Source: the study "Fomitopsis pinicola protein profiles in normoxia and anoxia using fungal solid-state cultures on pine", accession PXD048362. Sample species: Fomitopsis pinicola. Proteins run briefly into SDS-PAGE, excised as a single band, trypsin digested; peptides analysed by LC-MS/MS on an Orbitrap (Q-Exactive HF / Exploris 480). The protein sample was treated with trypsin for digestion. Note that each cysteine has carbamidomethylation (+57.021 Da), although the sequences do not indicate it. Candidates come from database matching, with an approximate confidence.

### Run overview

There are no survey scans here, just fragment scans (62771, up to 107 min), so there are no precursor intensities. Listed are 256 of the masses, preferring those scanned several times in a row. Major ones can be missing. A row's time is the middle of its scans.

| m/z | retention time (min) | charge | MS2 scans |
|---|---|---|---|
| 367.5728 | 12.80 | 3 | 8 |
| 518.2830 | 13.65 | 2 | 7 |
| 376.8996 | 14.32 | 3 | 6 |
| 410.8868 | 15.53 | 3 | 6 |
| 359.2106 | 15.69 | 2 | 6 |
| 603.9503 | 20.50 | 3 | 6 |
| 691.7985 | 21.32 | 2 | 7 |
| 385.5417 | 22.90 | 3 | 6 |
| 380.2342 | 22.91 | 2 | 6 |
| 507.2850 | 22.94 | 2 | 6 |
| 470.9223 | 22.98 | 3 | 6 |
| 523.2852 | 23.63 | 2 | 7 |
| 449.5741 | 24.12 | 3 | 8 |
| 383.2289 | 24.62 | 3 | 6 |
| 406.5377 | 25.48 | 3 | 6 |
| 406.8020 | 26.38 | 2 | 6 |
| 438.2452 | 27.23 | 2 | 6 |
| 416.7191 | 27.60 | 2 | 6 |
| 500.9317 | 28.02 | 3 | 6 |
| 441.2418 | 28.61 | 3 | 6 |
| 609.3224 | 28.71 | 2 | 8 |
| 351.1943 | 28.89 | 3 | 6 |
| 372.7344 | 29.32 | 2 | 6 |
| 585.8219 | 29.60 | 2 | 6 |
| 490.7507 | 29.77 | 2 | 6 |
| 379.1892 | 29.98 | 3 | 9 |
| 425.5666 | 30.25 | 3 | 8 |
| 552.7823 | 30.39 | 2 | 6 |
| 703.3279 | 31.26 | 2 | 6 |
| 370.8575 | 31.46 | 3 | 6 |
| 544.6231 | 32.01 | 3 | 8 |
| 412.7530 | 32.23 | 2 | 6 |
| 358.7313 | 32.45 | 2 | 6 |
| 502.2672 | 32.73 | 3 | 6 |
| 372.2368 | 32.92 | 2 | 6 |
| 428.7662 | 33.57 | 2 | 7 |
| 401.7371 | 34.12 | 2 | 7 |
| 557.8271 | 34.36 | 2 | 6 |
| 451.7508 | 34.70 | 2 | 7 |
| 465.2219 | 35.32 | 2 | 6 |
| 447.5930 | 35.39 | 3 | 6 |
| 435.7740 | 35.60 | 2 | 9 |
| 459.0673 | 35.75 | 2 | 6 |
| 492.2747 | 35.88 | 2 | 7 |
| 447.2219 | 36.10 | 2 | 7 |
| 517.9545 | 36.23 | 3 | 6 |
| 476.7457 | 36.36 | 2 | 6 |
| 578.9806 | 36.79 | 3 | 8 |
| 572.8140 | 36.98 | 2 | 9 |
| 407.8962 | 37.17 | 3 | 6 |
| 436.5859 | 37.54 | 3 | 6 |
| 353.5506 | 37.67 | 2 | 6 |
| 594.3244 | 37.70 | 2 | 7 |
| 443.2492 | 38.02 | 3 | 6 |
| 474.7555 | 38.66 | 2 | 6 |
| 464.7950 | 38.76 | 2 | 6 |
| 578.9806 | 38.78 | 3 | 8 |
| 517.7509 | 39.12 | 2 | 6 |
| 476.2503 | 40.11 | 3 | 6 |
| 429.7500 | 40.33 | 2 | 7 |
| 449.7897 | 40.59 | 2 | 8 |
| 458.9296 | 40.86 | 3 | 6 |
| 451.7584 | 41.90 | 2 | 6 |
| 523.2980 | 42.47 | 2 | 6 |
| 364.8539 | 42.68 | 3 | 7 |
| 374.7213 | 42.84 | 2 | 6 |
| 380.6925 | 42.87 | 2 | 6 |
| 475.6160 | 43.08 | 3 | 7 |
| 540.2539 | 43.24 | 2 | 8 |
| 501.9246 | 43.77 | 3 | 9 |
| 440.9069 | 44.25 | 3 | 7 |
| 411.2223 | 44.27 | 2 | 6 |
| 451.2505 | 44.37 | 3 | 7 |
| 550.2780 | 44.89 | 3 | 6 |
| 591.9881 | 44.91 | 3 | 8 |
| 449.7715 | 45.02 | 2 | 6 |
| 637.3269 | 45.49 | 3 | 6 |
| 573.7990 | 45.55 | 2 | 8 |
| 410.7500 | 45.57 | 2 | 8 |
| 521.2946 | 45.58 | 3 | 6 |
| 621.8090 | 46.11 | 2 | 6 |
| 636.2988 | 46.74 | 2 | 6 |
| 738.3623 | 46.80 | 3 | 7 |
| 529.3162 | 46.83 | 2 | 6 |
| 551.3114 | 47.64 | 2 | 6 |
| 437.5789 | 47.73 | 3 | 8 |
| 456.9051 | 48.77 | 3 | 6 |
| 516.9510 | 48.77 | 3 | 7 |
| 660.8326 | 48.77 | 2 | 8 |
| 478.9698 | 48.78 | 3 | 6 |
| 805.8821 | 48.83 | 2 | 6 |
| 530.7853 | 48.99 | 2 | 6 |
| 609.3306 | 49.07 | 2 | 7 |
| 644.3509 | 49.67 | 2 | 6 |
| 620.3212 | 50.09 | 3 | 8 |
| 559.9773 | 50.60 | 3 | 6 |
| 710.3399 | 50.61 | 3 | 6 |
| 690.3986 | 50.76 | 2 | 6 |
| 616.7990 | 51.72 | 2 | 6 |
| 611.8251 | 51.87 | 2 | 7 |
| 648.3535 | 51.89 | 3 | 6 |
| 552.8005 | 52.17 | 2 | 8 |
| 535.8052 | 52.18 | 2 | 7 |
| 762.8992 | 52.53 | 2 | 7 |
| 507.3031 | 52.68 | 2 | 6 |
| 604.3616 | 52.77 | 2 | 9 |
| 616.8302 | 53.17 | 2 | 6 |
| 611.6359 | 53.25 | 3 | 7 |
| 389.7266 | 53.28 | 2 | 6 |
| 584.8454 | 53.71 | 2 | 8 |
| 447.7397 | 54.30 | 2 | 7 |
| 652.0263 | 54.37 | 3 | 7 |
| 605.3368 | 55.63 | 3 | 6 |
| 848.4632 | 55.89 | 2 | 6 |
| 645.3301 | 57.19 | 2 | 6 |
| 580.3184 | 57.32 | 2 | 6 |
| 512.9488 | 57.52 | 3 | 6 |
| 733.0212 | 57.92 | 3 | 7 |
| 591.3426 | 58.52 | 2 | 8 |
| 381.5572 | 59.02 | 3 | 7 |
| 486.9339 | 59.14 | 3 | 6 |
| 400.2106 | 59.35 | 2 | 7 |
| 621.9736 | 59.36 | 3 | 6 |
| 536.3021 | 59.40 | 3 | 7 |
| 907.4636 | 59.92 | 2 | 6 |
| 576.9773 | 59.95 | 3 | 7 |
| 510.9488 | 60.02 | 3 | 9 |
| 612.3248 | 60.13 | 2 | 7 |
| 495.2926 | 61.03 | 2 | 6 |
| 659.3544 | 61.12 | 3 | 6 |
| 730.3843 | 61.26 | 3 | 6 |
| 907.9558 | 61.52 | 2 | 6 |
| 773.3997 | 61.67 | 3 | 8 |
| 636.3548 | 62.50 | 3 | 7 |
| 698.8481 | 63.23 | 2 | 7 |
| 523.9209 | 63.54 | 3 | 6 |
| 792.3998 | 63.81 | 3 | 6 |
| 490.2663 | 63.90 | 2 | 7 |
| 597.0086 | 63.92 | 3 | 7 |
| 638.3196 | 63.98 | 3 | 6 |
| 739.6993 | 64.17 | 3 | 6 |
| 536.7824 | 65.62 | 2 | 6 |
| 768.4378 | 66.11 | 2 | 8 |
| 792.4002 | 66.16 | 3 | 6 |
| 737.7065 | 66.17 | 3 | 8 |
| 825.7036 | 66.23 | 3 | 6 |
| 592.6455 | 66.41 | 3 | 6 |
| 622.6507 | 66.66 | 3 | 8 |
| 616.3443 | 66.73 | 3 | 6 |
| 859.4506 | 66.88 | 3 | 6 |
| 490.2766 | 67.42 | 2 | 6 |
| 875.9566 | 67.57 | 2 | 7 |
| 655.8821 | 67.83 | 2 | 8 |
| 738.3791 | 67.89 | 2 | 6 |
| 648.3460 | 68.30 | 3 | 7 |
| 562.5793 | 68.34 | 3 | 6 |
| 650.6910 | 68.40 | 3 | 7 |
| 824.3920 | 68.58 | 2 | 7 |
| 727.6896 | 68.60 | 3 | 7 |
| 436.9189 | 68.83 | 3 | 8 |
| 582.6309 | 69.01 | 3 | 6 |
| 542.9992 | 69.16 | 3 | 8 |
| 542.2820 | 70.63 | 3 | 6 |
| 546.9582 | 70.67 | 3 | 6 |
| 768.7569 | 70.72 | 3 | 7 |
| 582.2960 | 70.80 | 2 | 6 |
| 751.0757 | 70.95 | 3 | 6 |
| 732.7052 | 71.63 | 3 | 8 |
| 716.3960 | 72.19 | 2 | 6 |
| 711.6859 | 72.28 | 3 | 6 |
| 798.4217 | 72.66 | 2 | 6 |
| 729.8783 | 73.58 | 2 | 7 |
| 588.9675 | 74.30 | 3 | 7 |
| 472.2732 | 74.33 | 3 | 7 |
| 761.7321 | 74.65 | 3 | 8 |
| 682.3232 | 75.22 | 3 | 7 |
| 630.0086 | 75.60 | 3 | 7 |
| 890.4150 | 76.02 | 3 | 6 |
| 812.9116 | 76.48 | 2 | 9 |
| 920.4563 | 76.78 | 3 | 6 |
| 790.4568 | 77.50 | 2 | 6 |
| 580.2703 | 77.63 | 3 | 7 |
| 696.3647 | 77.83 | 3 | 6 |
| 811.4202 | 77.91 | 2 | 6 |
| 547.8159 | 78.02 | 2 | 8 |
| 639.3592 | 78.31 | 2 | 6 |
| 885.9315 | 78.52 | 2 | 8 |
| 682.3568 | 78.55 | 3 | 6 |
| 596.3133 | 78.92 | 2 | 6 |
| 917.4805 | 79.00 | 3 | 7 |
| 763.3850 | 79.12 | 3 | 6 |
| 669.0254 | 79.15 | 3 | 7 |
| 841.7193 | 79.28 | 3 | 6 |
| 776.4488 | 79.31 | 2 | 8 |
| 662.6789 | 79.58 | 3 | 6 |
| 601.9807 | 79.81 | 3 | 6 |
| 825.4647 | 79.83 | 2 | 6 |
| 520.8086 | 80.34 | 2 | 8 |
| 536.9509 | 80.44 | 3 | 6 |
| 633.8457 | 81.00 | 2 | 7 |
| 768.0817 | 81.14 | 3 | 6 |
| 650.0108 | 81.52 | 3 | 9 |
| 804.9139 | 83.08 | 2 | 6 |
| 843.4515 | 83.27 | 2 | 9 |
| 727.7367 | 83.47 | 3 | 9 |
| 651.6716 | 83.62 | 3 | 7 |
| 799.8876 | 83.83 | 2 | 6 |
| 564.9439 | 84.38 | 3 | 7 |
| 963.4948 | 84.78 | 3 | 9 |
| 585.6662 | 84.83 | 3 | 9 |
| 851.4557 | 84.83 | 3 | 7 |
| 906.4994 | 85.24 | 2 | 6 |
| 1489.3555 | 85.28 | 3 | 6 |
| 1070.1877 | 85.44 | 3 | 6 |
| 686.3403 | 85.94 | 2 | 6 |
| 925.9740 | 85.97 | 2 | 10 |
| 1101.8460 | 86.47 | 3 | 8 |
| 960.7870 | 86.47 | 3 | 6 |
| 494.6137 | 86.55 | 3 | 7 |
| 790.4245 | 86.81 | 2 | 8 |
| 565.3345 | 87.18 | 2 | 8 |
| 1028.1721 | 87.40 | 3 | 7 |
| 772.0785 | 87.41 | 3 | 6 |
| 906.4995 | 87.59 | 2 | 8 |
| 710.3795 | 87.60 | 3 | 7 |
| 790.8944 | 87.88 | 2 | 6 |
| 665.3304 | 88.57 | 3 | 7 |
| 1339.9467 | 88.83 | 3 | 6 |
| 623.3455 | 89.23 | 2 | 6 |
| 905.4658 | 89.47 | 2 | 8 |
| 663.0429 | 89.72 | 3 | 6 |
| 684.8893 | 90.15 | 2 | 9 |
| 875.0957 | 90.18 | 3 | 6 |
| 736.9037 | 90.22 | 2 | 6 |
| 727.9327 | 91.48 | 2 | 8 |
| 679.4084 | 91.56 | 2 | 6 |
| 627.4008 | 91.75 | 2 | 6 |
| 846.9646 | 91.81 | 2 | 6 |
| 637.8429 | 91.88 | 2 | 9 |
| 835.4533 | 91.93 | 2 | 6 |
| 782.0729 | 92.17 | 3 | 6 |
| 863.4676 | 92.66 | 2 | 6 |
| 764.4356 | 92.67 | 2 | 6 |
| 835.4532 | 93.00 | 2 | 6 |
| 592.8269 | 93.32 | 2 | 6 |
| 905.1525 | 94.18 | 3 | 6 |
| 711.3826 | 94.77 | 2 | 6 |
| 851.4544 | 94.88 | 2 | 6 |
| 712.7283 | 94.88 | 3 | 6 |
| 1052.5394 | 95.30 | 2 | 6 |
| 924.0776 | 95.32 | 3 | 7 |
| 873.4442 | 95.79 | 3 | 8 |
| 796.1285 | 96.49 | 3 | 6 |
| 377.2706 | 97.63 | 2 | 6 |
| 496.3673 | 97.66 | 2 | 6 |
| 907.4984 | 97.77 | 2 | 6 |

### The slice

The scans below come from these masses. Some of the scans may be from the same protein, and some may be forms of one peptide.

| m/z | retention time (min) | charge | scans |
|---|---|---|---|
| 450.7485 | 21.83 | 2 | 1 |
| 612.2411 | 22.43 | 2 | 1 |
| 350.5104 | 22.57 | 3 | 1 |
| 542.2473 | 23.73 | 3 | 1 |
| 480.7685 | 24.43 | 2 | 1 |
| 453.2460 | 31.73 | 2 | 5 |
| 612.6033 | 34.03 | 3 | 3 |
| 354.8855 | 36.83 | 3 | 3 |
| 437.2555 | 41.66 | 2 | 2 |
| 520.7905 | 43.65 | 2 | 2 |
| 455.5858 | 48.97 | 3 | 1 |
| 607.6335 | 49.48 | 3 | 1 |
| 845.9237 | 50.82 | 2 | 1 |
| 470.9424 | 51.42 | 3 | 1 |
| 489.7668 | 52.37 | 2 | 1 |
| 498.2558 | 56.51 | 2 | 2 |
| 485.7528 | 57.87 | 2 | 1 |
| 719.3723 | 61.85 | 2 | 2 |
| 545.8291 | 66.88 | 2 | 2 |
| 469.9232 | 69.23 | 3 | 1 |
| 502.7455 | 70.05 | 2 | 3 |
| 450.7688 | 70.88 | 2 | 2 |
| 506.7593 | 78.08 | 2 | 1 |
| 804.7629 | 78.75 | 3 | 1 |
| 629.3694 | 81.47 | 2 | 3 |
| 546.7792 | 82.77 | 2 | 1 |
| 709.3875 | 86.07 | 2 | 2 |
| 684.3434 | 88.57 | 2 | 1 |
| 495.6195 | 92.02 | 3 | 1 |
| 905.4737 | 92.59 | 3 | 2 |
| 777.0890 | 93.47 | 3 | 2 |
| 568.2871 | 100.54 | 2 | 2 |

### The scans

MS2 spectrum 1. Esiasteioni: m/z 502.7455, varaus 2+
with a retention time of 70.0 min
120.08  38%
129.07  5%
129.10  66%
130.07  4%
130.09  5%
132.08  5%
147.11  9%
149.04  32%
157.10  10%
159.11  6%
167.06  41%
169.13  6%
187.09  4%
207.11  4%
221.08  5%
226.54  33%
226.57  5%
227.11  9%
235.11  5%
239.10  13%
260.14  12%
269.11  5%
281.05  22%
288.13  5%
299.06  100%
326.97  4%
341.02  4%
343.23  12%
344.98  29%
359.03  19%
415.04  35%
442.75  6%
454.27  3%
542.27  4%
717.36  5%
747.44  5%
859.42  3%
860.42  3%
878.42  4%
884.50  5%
ID: TWEITFHA - very likely
Ion assignments: 227.11 (y2), 717.36 (y6), 288.13 (b2), 260.14 (a2), 120.08 (immonium F)

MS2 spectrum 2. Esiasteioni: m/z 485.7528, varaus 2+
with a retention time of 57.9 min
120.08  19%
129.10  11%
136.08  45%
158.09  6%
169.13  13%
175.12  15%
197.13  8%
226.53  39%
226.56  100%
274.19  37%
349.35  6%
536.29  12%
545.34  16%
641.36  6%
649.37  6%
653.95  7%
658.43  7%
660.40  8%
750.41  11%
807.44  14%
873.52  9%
ID: YGTIFDVR - near certain
Ion assignments: 175.12 (y1), 274.19 (y2), 536.29 (y4), 649.37 (y5), 750.41 (y6), 807.44 (y7), 158.09 (y1-NH3), 120.08 (immonium F), 136.08 (immonium Y)

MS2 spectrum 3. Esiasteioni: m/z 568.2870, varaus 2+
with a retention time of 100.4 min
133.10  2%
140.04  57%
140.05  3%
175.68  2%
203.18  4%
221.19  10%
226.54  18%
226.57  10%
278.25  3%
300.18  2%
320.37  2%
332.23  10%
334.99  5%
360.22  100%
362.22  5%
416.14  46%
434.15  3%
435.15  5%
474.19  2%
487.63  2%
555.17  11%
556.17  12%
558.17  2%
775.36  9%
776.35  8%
ID: SRQM[Oxidation]WANVK - toss-up
Ion assignments: 360.22 (y3), 776.35 (b6)

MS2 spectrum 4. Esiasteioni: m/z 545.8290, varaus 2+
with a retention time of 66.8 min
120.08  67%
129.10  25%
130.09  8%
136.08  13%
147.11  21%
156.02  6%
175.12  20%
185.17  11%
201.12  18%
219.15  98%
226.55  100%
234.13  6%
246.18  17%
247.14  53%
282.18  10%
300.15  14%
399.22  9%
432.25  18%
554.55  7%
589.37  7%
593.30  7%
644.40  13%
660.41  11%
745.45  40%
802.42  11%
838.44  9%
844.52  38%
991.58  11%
ID: VFVTVLGEVK - near certain
Ion assignments: 147.11 (y1), 246.18 (y2), 432.25 (y4), 644.40 (y6), 745.45 (y7), 844.52 (y8), 247.14 (b2), 129.10 (y1-H2O), 130.09 (y1-NH3), 219.15 (a2), 201.12 (int VT), 300.15 (int LGE), 120.08 (immonium F)

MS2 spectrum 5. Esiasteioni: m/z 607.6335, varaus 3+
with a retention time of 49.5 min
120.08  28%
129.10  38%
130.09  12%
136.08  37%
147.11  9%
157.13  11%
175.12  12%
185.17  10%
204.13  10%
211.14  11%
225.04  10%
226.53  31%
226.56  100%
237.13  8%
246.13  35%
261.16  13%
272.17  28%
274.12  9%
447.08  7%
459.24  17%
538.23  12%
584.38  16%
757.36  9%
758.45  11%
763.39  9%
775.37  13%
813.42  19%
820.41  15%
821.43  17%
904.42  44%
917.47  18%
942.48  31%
ID: FGVREEGEPGDLVMTGK - very likely
Ion assignments: 147.11 (y1), 204.13 (y2), 763.39 (y7), 820.41 (y8), 917.47 (y9), 459.24 (y9++), 775.37 (b7), 904.42 (b8), 129.10 (y1-H2O), 130.09 (y1-NH3), 757.36 (b7-H2O), 120.08 (immonium F)

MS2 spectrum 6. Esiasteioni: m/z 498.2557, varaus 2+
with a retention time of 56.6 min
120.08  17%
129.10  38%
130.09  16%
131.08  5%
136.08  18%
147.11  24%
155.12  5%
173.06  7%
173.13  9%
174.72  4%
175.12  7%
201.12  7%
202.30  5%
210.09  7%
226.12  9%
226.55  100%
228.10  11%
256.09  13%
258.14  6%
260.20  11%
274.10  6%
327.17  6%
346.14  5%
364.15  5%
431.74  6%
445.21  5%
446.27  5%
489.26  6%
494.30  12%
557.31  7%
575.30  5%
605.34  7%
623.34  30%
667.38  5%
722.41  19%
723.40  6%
ID: DGTVESFLK - near certain
Ion assignments: 147.11 (y1), 260.20 (y2), 494.30 (y4), 623.34 (y5), 722.41 (y6), 173.06 (b2), 274.10 (b3), 129.10 (y1-H2O), 130.09 (y1-NH3), 605.34 (y5-H2O), 431.74 (y8-H2O++), 256.09 (b3-H2O), 489.26 (precursor-H2O++), 258.14 (int GTV), 364.15 (int ESF), 120.08 (immonium F)

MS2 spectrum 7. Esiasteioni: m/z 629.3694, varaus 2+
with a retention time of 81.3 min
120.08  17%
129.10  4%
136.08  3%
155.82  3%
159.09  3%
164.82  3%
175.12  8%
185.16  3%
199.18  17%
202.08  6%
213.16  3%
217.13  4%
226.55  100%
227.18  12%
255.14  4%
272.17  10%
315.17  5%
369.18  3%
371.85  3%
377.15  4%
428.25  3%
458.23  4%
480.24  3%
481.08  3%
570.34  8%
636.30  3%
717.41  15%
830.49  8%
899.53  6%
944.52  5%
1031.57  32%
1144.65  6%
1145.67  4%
ID: ILSNLFNALPR - near certain
Ion assignments: 175.12 (y1), 272.17 (y2), 570.34 (y5), 717.41 (y6), 830.49 (y7), 944.52 (y8), 1031.57 (y9), 1144.65 (y10), 227.18 (b2), 428.25 (b4), 255.14 (y2-NH3), 199.18 (a2), 202.08 (int SN), 315.17 (int LSN), 120.08 (immonium F)

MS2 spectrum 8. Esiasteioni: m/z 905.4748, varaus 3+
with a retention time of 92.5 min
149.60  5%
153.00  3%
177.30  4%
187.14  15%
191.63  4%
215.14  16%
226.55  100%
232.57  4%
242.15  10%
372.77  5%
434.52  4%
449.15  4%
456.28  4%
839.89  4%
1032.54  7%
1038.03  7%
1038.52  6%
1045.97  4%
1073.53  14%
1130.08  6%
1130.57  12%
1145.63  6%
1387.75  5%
ID: TLLQLASDQDELELLSLDRADVEK - very likely
Ion assignments: 1032.54 (y9), 1145.63 (y10), 1387.75 (y12), 1038.03 (y18++), 1073.53 (y19++), 1130.08 (y20++), 215.14 (b2), 456.28 (b4), 187.14 (a2), 1130.57 (y20++ iso1)

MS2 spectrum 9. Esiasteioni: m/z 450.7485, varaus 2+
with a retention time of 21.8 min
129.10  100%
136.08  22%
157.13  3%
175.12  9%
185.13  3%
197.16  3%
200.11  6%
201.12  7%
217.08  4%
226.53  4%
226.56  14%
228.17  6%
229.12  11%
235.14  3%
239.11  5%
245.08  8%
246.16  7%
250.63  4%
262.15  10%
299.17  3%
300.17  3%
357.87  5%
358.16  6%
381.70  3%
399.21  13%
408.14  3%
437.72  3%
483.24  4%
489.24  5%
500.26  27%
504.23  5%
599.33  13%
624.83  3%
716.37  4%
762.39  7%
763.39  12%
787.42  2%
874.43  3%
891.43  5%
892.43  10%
ID: LANLAGDAR - very likely
Ion assignments: 175.12 (y1), 246.16 (y2), 489.24 (y5), 716.37 (y7), 185.13 (b2), 299.17 (b3), 157.13 (a2)
Likely co-fragmented peptide: VKIDEYVTHSR [z=3] - 228.17 (b2), 262.15 (y2), 399.21 (y3), 500.26 (y4), 599.33 (y5), 762.39 (y6), 891.43 (y7)

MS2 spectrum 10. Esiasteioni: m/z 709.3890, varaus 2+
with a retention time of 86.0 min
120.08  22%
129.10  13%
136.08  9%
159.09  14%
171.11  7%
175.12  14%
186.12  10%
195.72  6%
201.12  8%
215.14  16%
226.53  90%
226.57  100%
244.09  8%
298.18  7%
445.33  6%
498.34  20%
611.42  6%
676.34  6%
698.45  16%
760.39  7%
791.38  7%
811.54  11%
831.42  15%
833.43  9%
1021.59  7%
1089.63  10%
ID: AEQDYLSIPLLR - near certain
Ion assignments: 175.12 (y1), 498.34 (y4), 611.42 (y5), 698.45 (y6), 811.54 (y7), 1089.63 (y9), 136.08 (immonium Y)

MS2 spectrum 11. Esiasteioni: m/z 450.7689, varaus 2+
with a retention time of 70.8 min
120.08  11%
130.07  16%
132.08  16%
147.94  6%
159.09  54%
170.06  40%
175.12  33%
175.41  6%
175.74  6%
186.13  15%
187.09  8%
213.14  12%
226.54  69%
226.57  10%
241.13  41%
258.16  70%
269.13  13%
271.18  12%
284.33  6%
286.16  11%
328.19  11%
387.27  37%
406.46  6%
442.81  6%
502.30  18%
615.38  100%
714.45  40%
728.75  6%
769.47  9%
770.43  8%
ID: WVIDVIR - near certain
Ion assignments: 175.12 (y1), 387.27 (y3), 502.30 (y4), 615.38 (y5), 714.45 (y6), 286.16 (b2), 271.18 (y2-NH3), 258.16 (a2), 328.19 (int VID), 159.09 (immonium W)

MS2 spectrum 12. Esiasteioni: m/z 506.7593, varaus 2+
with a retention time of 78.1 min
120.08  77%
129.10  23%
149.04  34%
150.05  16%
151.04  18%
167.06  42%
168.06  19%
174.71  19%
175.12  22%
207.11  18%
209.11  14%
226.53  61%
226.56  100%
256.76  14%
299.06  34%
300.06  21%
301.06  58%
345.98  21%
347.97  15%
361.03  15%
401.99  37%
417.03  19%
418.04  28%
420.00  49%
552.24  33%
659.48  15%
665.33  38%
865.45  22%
ID: FSLIDFDR - near certain
Ion assignments: 175.12 (y1), 552.24 (y4), 665.33 (y5), 865.45 (y7), 207.11 (a2), 120.08 (immonium F)

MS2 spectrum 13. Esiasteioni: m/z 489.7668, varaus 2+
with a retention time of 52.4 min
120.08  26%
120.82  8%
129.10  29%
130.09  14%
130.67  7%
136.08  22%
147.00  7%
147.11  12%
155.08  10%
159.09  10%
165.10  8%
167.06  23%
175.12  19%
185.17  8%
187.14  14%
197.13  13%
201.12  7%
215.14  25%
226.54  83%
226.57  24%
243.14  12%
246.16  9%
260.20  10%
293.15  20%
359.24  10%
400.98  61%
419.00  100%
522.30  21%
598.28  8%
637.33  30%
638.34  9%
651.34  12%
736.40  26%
ID: ELVDYIAR - near certain
Ion assignments: 175.12 (y1), 246.16 (y2), 359.24 (y3), 522.30 (y4), 637.33 (y5), 736.40 (y6), 243.14 (b2), 215.14 (a2), 136.08 (immonium Y)

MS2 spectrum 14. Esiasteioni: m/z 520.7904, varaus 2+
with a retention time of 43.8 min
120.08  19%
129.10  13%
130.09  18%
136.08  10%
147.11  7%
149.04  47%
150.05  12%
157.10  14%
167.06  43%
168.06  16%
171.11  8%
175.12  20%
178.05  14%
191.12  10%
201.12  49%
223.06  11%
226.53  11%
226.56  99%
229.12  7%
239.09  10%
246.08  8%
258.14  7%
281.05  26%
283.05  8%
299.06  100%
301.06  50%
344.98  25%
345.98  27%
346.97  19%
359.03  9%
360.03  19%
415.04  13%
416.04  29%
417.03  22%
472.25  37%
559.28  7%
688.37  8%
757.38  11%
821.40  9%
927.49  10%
ID: IGLAVDPAER - very likely
Ion assignments: 175.12 (y1), 472.25 (y4), 757.38 (y7), 927.49 (y9), 171.11 (b2)

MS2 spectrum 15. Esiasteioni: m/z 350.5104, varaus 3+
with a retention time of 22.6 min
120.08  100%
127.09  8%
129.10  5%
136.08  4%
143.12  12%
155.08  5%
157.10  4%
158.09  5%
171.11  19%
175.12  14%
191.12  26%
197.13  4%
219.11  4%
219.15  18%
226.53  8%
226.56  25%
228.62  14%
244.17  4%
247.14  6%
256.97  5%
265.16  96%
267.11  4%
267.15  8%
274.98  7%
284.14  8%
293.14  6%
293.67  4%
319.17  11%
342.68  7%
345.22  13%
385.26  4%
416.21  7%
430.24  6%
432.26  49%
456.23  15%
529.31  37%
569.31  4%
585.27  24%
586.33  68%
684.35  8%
ID: AFFVEHGSR - near certain
Ion assignments: 175.12 (y1), 319.17 (y3), 456.23 (y4), 228.62 (y4++), 585.27 (y5), 293.14 (y5++), 684.35 (y6), 342.68 (y6++), 416.21 (y7++), 219.11 (b2), 158.09 (y1-NH3), 284.14 (y5-H2O++), 191.12 (a2), 120.08 (immonium F)

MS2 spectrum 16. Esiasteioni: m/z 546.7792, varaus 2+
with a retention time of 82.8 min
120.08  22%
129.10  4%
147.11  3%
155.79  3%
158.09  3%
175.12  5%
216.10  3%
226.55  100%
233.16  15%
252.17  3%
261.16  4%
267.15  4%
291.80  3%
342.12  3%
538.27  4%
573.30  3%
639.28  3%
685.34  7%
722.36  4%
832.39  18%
ID: LFFFEYAR - very likely
Ion assignments: 175.12 (y1), 685.34 (y5), 832.39 (y6), 261.16 (b2), 158.09 (y1-NH3), 233.16 (a2), 538.27 (precursor-NH3++), 120.08 (immonium F)

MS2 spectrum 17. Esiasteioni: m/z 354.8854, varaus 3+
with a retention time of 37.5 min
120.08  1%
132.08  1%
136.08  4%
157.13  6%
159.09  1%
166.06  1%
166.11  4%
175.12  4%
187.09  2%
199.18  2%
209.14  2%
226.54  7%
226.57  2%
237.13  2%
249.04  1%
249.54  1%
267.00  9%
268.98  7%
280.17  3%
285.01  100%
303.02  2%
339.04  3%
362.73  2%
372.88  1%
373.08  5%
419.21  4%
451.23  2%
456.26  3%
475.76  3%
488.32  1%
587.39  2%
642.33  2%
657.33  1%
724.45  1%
ID: ALGPHVLSIR - very likely
Ion assignments: 175.12 (y1), 488.32 (y4), 587.39 (y5), 724.45 (y6), 362.73 (y6++), 157.13 (a2)

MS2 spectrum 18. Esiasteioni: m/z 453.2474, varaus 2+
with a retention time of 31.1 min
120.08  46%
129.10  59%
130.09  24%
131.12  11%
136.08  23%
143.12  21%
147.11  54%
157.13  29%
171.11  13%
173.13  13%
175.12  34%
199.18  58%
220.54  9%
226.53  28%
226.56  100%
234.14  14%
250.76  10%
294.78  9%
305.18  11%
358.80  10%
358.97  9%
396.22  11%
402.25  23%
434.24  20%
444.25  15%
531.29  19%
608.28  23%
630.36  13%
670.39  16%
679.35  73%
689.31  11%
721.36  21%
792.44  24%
ID: unidentified

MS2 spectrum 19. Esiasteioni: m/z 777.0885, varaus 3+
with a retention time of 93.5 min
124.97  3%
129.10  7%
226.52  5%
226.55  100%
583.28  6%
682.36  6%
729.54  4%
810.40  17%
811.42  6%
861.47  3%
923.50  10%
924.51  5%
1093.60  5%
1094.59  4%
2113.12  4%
ID: IKEPNLAAEAAQGLLGAVSSYAR - toss-up
Ion assignments: 583.28 (y5), 682.36 (y6), 810.40 (y8), 923.50 (y9), 1093.60 (y11)

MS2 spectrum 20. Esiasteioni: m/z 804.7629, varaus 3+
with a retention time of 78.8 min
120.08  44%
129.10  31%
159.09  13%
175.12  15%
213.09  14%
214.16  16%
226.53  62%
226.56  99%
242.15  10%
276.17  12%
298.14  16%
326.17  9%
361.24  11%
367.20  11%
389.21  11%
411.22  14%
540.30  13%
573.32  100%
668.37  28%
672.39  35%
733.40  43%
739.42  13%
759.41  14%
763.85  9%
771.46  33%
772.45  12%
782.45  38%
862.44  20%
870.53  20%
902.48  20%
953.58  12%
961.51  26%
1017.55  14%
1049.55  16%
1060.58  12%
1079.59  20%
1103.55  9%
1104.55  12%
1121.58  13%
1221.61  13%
ID: IGRDNILPAELCVVEPGQLYR - very likely
Ion assignments: 175.12 (y1), 733.40 (y6), 367.20 (y6++), 862.44 (y7), 961.51 (y8), 1060.58 (y9), 1121.58 (y19++), 782.45 (b7), 1079.59 (b10), 540.30 (b10++), 298.14 (int PAE), 326.17 (int VEP), 411.22 (int LPAE)

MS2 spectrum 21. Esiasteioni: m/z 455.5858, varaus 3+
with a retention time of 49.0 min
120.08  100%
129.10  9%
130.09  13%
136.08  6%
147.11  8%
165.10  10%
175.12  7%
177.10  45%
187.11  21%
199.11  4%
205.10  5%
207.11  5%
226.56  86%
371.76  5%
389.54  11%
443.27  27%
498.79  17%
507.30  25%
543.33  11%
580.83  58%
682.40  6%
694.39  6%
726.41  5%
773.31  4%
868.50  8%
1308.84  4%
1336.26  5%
ID: GFFQSVRPTIGR - very likely
Ion assignments: 175.12 (y1), 543.33 (y5), 443.27 (y8++), 507.30 (y9++), 580.83 (y10++), 205.10 (b2), 682.40 (y6-NH3), 868.50 (y8-NH3), 498.79 (y9-NH3++), 177.10 (a2), 187.11 (int SV), 199.11 (int PT), 120.08 (immonium F)

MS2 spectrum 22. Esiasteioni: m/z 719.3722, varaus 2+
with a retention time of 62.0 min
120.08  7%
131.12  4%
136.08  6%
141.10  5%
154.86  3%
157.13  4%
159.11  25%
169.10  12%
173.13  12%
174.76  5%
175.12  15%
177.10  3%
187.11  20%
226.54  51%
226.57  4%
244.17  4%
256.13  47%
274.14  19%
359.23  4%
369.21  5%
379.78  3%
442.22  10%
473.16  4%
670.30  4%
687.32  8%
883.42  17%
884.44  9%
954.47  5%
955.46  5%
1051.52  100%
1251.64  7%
ID: SVSIPAPVYYADR - near certain
Ion assignments: 175.12 (y1), 687.32 (y5), 883.42 (y7), 442.22 (y7++), 954.47 (y8), 1051.52 (y9), 1251.64 (y11), 187.11 (b2), 274.14 (b3), 169.10 (b2-H2O), 256.13 (b3-H2O), 369.21 (b4-H2O), 159.11 (a2), 136.08 (immonium Y)

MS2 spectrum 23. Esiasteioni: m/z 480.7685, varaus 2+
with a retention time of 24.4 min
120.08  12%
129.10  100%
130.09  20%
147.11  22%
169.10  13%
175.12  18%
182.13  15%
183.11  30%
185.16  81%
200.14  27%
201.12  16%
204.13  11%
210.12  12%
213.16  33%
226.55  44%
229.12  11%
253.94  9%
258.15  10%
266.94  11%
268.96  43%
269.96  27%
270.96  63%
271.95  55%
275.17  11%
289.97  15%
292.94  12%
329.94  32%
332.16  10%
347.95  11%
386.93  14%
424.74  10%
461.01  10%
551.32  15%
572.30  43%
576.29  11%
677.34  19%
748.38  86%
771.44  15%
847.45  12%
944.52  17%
ID: LVATQCLR - near certain
Ion assignments: 175.12 (y1), 576.29 (y4), 677.34 (y5), 748.38 (y6), 847.45 (y7), 213.16 (b2), 185.16 (a2)

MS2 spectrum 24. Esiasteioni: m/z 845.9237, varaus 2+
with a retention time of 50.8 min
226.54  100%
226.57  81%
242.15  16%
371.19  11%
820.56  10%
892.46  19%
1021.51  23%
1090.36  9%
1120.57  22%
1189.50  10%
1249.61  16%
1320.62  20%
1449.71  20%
ID: IQEAEVEAQATAFQR - very likely
Ion assignments: 892.46 (y8), 1021.51 (y9), 1120.57 (y10), 1249.61 (y11), 1449.71 (y13), 242.15 (b2), 371.19 (b3)

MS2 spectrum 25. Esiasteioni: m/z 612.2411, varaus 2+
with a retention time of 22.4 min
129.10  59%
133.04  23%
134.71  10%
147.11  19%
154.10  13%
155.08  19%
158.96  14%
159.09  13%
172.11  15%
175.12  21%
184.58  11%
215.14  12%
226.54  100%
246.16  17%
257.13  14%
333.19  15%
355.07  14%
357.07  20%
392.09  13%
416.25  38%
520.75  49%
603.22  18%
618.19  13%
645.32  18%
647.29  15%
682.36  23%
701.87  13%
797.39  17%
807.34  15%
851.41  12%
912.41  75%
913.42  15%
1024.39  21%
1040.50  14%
ID: QAGCCGPCWK - near certain
Ion assignments: 147.11 (y1), 333.19 (y2), 647.29 (y5), 807.34 (y6), 1024.39 (y8), 257.13 (b3), 129.10 (y1-H2O), 172.11 (a2), 603.22 (precursor-H2O++), 133.04 (immonium C(cam)), 159.09 (immonium W)

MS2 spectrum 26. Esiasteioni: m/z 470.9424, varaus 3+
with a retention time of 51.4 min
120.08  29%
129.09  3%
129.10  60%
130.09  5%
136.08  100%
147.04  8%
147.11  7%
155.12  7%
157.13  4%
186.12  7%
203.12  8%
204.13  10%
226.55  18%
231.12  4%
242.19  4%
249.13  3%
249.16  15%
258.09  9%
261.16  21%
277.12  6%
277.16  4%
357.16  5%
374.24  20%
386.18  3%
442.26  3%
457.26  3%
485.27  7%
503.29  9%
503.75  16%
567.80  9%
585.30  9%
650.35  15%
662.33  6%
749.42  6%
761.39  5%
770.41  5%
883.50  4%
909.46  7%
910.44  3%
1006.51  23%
ID: VMLAILGKPESPR - likely
Ion assignments: 585.30 (y5), 770.41 (y7), 883.50 (y8), 442.26 (y8++), 231.12 (b2), 203.12 (a2)
Likely co-fragmented peptide: YLKPCVFELGGK [z=3] - 147.11 (y1), 204.13 (y2), 261.16 (y3), 277.16 (b2), 374.24 (y4), 503.29 (y5), 650.35 (y6), 662.33 (b5), 749.42 (y7), 909.46 (y8), 1006.51 (y9)

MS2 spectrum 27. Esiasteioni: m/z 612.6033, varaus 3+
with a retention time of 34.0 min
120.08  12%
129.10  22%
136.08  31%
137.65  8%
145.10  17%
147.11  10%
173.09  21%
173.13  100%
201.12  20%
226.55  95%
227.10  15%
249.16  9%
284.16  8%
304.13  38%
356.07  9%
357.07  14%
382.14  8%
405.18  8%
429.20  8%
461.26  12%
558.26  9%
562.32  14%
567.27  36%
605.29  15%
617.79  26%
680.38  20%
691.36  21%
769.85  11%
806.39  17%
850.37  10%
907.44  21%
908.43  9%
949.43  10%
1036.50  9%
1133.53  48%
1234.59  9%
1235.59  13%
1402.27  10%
ID: unassigned

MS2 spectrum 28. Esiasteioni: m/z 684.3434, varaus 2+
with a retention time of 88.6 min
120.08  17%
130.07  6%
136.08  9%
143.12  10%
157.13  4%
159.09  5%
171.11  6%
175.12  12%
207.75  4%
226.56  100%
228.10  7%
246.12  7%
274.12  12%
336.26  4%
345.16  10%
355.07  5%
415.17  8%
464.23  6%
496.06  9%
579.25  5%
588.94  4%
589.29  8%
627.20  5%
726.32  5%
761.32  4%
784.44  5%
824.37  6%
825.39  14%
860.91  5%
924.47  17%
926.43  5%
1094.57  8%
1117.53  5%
ID: SWAVVVFDSMAR - near certain
Ion assignments: 175.12 (y1), 464.23 (y4), 579.25 (y5), 726.32 (y6), 825.39 (y7), 924.47 (y8), 1094.57 (y10), 274.12 (b2), 345.16 (b3), 246.12 (a2), 120.08 (immonium F), 159.09 (immonium W)

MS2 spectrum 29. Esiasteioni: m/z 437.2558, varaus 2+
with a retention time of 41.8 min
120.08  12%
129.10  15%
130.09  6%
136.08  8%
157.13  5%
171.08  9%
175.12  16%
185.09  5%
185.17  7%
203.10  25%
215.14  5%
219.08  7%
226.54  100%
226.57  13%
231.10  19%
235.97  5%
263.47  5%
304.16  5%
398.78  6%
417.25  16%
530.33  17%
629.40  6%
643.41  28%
ID: TELLLER - near certain
Ion assignments: 175.12 (y1), 304.16 (y2), 417.25 (y3), 530.33 (y4), 643.41 (y5), 231.10 (b2), 203.10 (a2)

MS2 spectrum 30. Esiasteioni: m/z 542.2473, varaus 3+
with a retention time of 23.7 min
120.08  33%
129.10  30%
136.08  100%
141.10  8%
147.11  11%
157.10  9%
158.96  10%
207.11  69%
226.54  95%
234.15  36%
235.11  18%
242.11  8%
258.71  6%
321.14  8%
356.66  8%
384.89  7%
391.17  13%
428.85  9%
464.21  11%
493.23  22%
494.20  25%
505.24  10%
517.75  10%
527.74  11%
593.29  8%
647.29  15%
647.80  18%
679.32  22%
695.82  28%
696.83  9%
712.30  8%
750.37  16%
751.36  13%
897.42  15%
ID: YAPSGDHFASVGSDSK - near certain
Ion assignments: 147.11 (y1), 234.15 (y2), 493.23 (y5), 679.32 (y7), 750.37 (y8), 897.42 (y9), 517.75 (y10++), 647.29 (y13++), 695.82 (y14++), 464.21 (y14+++), 235.11 (b2), 129.10 (y1-H2O), 207.11 (a2), 157.10 (int VG), 242.11 (int PSG), 494.20 (int PSGDH), 120.08 (immonium F), 136.08 (immonium Y)

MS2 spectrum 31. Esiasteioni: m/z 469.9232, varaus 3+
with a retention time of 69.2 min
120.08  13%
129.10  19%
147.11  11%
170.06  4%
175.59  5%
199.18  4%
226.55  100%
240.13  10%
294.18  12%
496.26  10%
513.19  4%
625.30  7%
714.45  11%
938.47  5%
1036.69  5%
ID: VEKIEALEAMFK - very likely
Ion assignments: 147.11 (y1), 294.18 (y2), 496.26 (y4), 625.30 (y5), 938.47 (y8), 129.10 (y1-H2O), 120.08 (immonium F)

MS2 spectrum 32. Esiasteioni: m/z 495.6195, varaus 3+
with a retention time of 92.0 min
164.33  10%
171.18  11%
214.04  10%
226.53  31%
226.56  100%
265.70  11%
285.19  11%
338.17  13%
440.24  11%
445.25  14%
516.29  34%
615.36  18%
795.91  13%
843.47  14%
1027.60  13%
ID: ASIASVLEVVAAAQR - very likely
Ion assignments: 445.25 (y4), 516.29 (y5), 615.36 (y6), 843.47 (y8)

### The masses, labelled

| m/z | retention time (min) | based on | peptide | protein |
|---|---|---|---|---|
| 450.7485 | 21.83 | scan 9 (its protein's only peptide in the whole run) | LANLAGDAR | Uncharacterized protein (S8EEI1) (rests on one peptide) |
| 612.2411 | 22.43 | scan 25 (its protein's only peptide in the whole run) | QAGCCGPCWK | Uncharacterized protein (S8EE07) (rests on one peptide) |
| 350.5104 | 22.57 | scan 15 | AFFVEHGSR | Piwi domain-containing protein (S8EIZ4) |
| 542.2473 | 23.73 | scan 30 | YAPSGDHFASVGSDSK | WD40 repeat-like protein (A0A165M6N7) |
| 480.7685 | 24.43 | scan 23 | LVATQCLR | Piwi domain-containing protein (S8EIZ4) |
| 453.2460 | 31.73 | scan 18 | unknown | - |
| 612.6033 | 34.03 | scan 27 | unknown | - |
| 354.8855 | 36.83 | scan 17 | ALGPHVLSIR | Diphthine--ammonia ligase (S8EHP2) |
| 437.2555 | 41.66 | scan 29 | TELLLER | Nucleosome assembly protein (S8FBV3) |
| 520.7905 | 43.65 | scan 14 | IGLAVDPAER | RING-CH-type domain-containing protein (S8E647) |
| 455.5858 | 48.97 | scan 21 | GFFQSVRPTIGR | Piwi domain-containing protein (S8EIZ4) |
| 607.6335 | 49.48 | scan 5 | FGVREEGEPGDLVMTGK | Glutamine-dependent NAD(+) synthetase (S8FI56) |
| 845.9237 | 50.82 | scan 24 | IQEAEVEAQATAFQR | U4/U6 snRNA-associated-splicing factor PRP24 (S8E4X2) |
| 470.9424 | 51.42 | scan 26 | VMLAILGKPESPR (uncertain) | RING-CH-type domain-containing protein (S8E647), if the peptide is right |
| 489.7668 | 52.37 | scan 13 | ELVDYIAR | Eukaryotic translation initiation factor 3 subunit M (S8E212) |
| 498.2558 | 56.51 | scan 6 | DGTVESFLK | Piwi domain-containing protein (S8EIZ4) |
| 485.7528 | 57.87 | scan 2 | YGTIFDVR | U4/U6 snRNA-associated-splicing factor PRP24 (S8E4X2) |
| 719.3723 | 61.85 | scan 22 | SVSIPAPVYYADR | Piwi domain-containing protein (S8EIZ4) |
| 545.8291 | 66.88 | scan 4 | VFVTVLGEVK | Eukaryotic translation initiation factor 3 subunit M (S8E212) |
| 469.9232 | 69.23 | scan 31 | VEKIEALEAMFK | Piwi domain-containing protein (S8EIZ4) |
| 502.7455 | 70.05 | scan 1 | TWEITFHA | WD40 repeat-like protein (A0A165M6N7) |
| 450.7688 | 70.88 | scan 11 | WVIDVIR | Eukaryotic translation initiation factor 3 subunit M (S8E212) |
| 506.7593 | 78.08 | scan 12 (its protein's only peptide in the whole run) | FSLIDFDR | MYND-type domain-containing protein (S8EX53) (rests on one peptide) |
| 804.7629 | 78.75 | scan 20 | IGRDNILPAELCVVEPGQLYR | Piwi domain-containing protein (S8EIZ4) |
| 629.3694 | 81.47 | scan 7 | ILSNLFNALPR | Eukaryotic translation initiation factor 3 subunit M (S8E212) |
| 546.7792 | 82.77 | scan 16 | LFFFEYAR | Glutamine-dependent NAD(+) synthetase (S8FI56) |
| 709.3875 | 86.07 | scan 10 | AEQDYLSIPLLR | U4/U6 snRNA-associated-splicing factor PRP24 (S8E4X2) |
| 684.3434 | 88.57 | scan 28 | SWAVVVFDSMAR | Piwi domain-containing protein (S8EIZ4) |
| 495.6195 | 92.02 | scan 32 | ASIASVLEVVAAAQR | Eukaryotic translation initiation factor 3 subunit M (S8E212) |
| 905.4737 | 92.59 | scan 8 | TLLQLASDQDELELLSLDRADVEK | Eukaryotic translation initiation factor 3 subunit M (S8E212) |
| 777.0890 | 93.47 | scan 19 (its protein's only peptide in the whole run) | IKEPNLAAEAAQGLLGAVSSYAR (uncertain) | Peptidase C14 caspase domain-containing protein (S8DXS7), if the peptide is right (rests on one peptide) |
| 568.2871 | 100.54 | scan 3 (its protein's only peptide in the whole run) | SRQM[Oxidation]WANVK (only a guess) | NAD(P)-binding domain-containing protein (A0A165R8I6), if the peptide is right (rests on one peptide) |

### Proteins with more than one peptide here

- Scans 1 and 30: 2 peptides of WD40 repeat-like protein (DAEQUDRAFT_752634, A0A165M6N7, Daedalea quercina). These scans cover residues 195-210 and 589-596 of its 596 residues.
- Scans 2, 10 and 24: 3 peptides of U4/U6 snRNA-associated-splicing factor PRP24 (FOMPIDRAFT_1024621, S8E4X2, Fomitopsis schrenkii). These scans cover residues 90-101, 310-324 and 715-722 of its 1029 residues.
- Scans 4, 7, 8, 11, 13 and 32: 6 peptides of Eukaryotic translation initiation factor 3 subunit M (FOMPIDRAFT_1037362, S8E212, Fomitopsis schrenkii). These scans cover residues 21-28, 65-74, 130-140, 151-174, 337-343 and 385-399 of its 429 residues.
- Scans 5 and 16: 2 peptides of Glutamine-dependent NAD(+) synthetase (FOMPIDRAFT_159416, S8FI56, Fomitopsis schrenkii). These scans cover residues 311-327 and 648-655 of its 719 residues.
- Scans 6, 15, 20, 21, 22, 23, 28 and 31: 8 peptides of Piwi domain-containing protein (FOMPIDRAFT_1111804, S8EIZ4, Fomitopsis schrenkii). These scans cover residues 39-47, 58-69, 180-200, 301-321, 379-386, 476-487 and 653-665 of its 718 residues.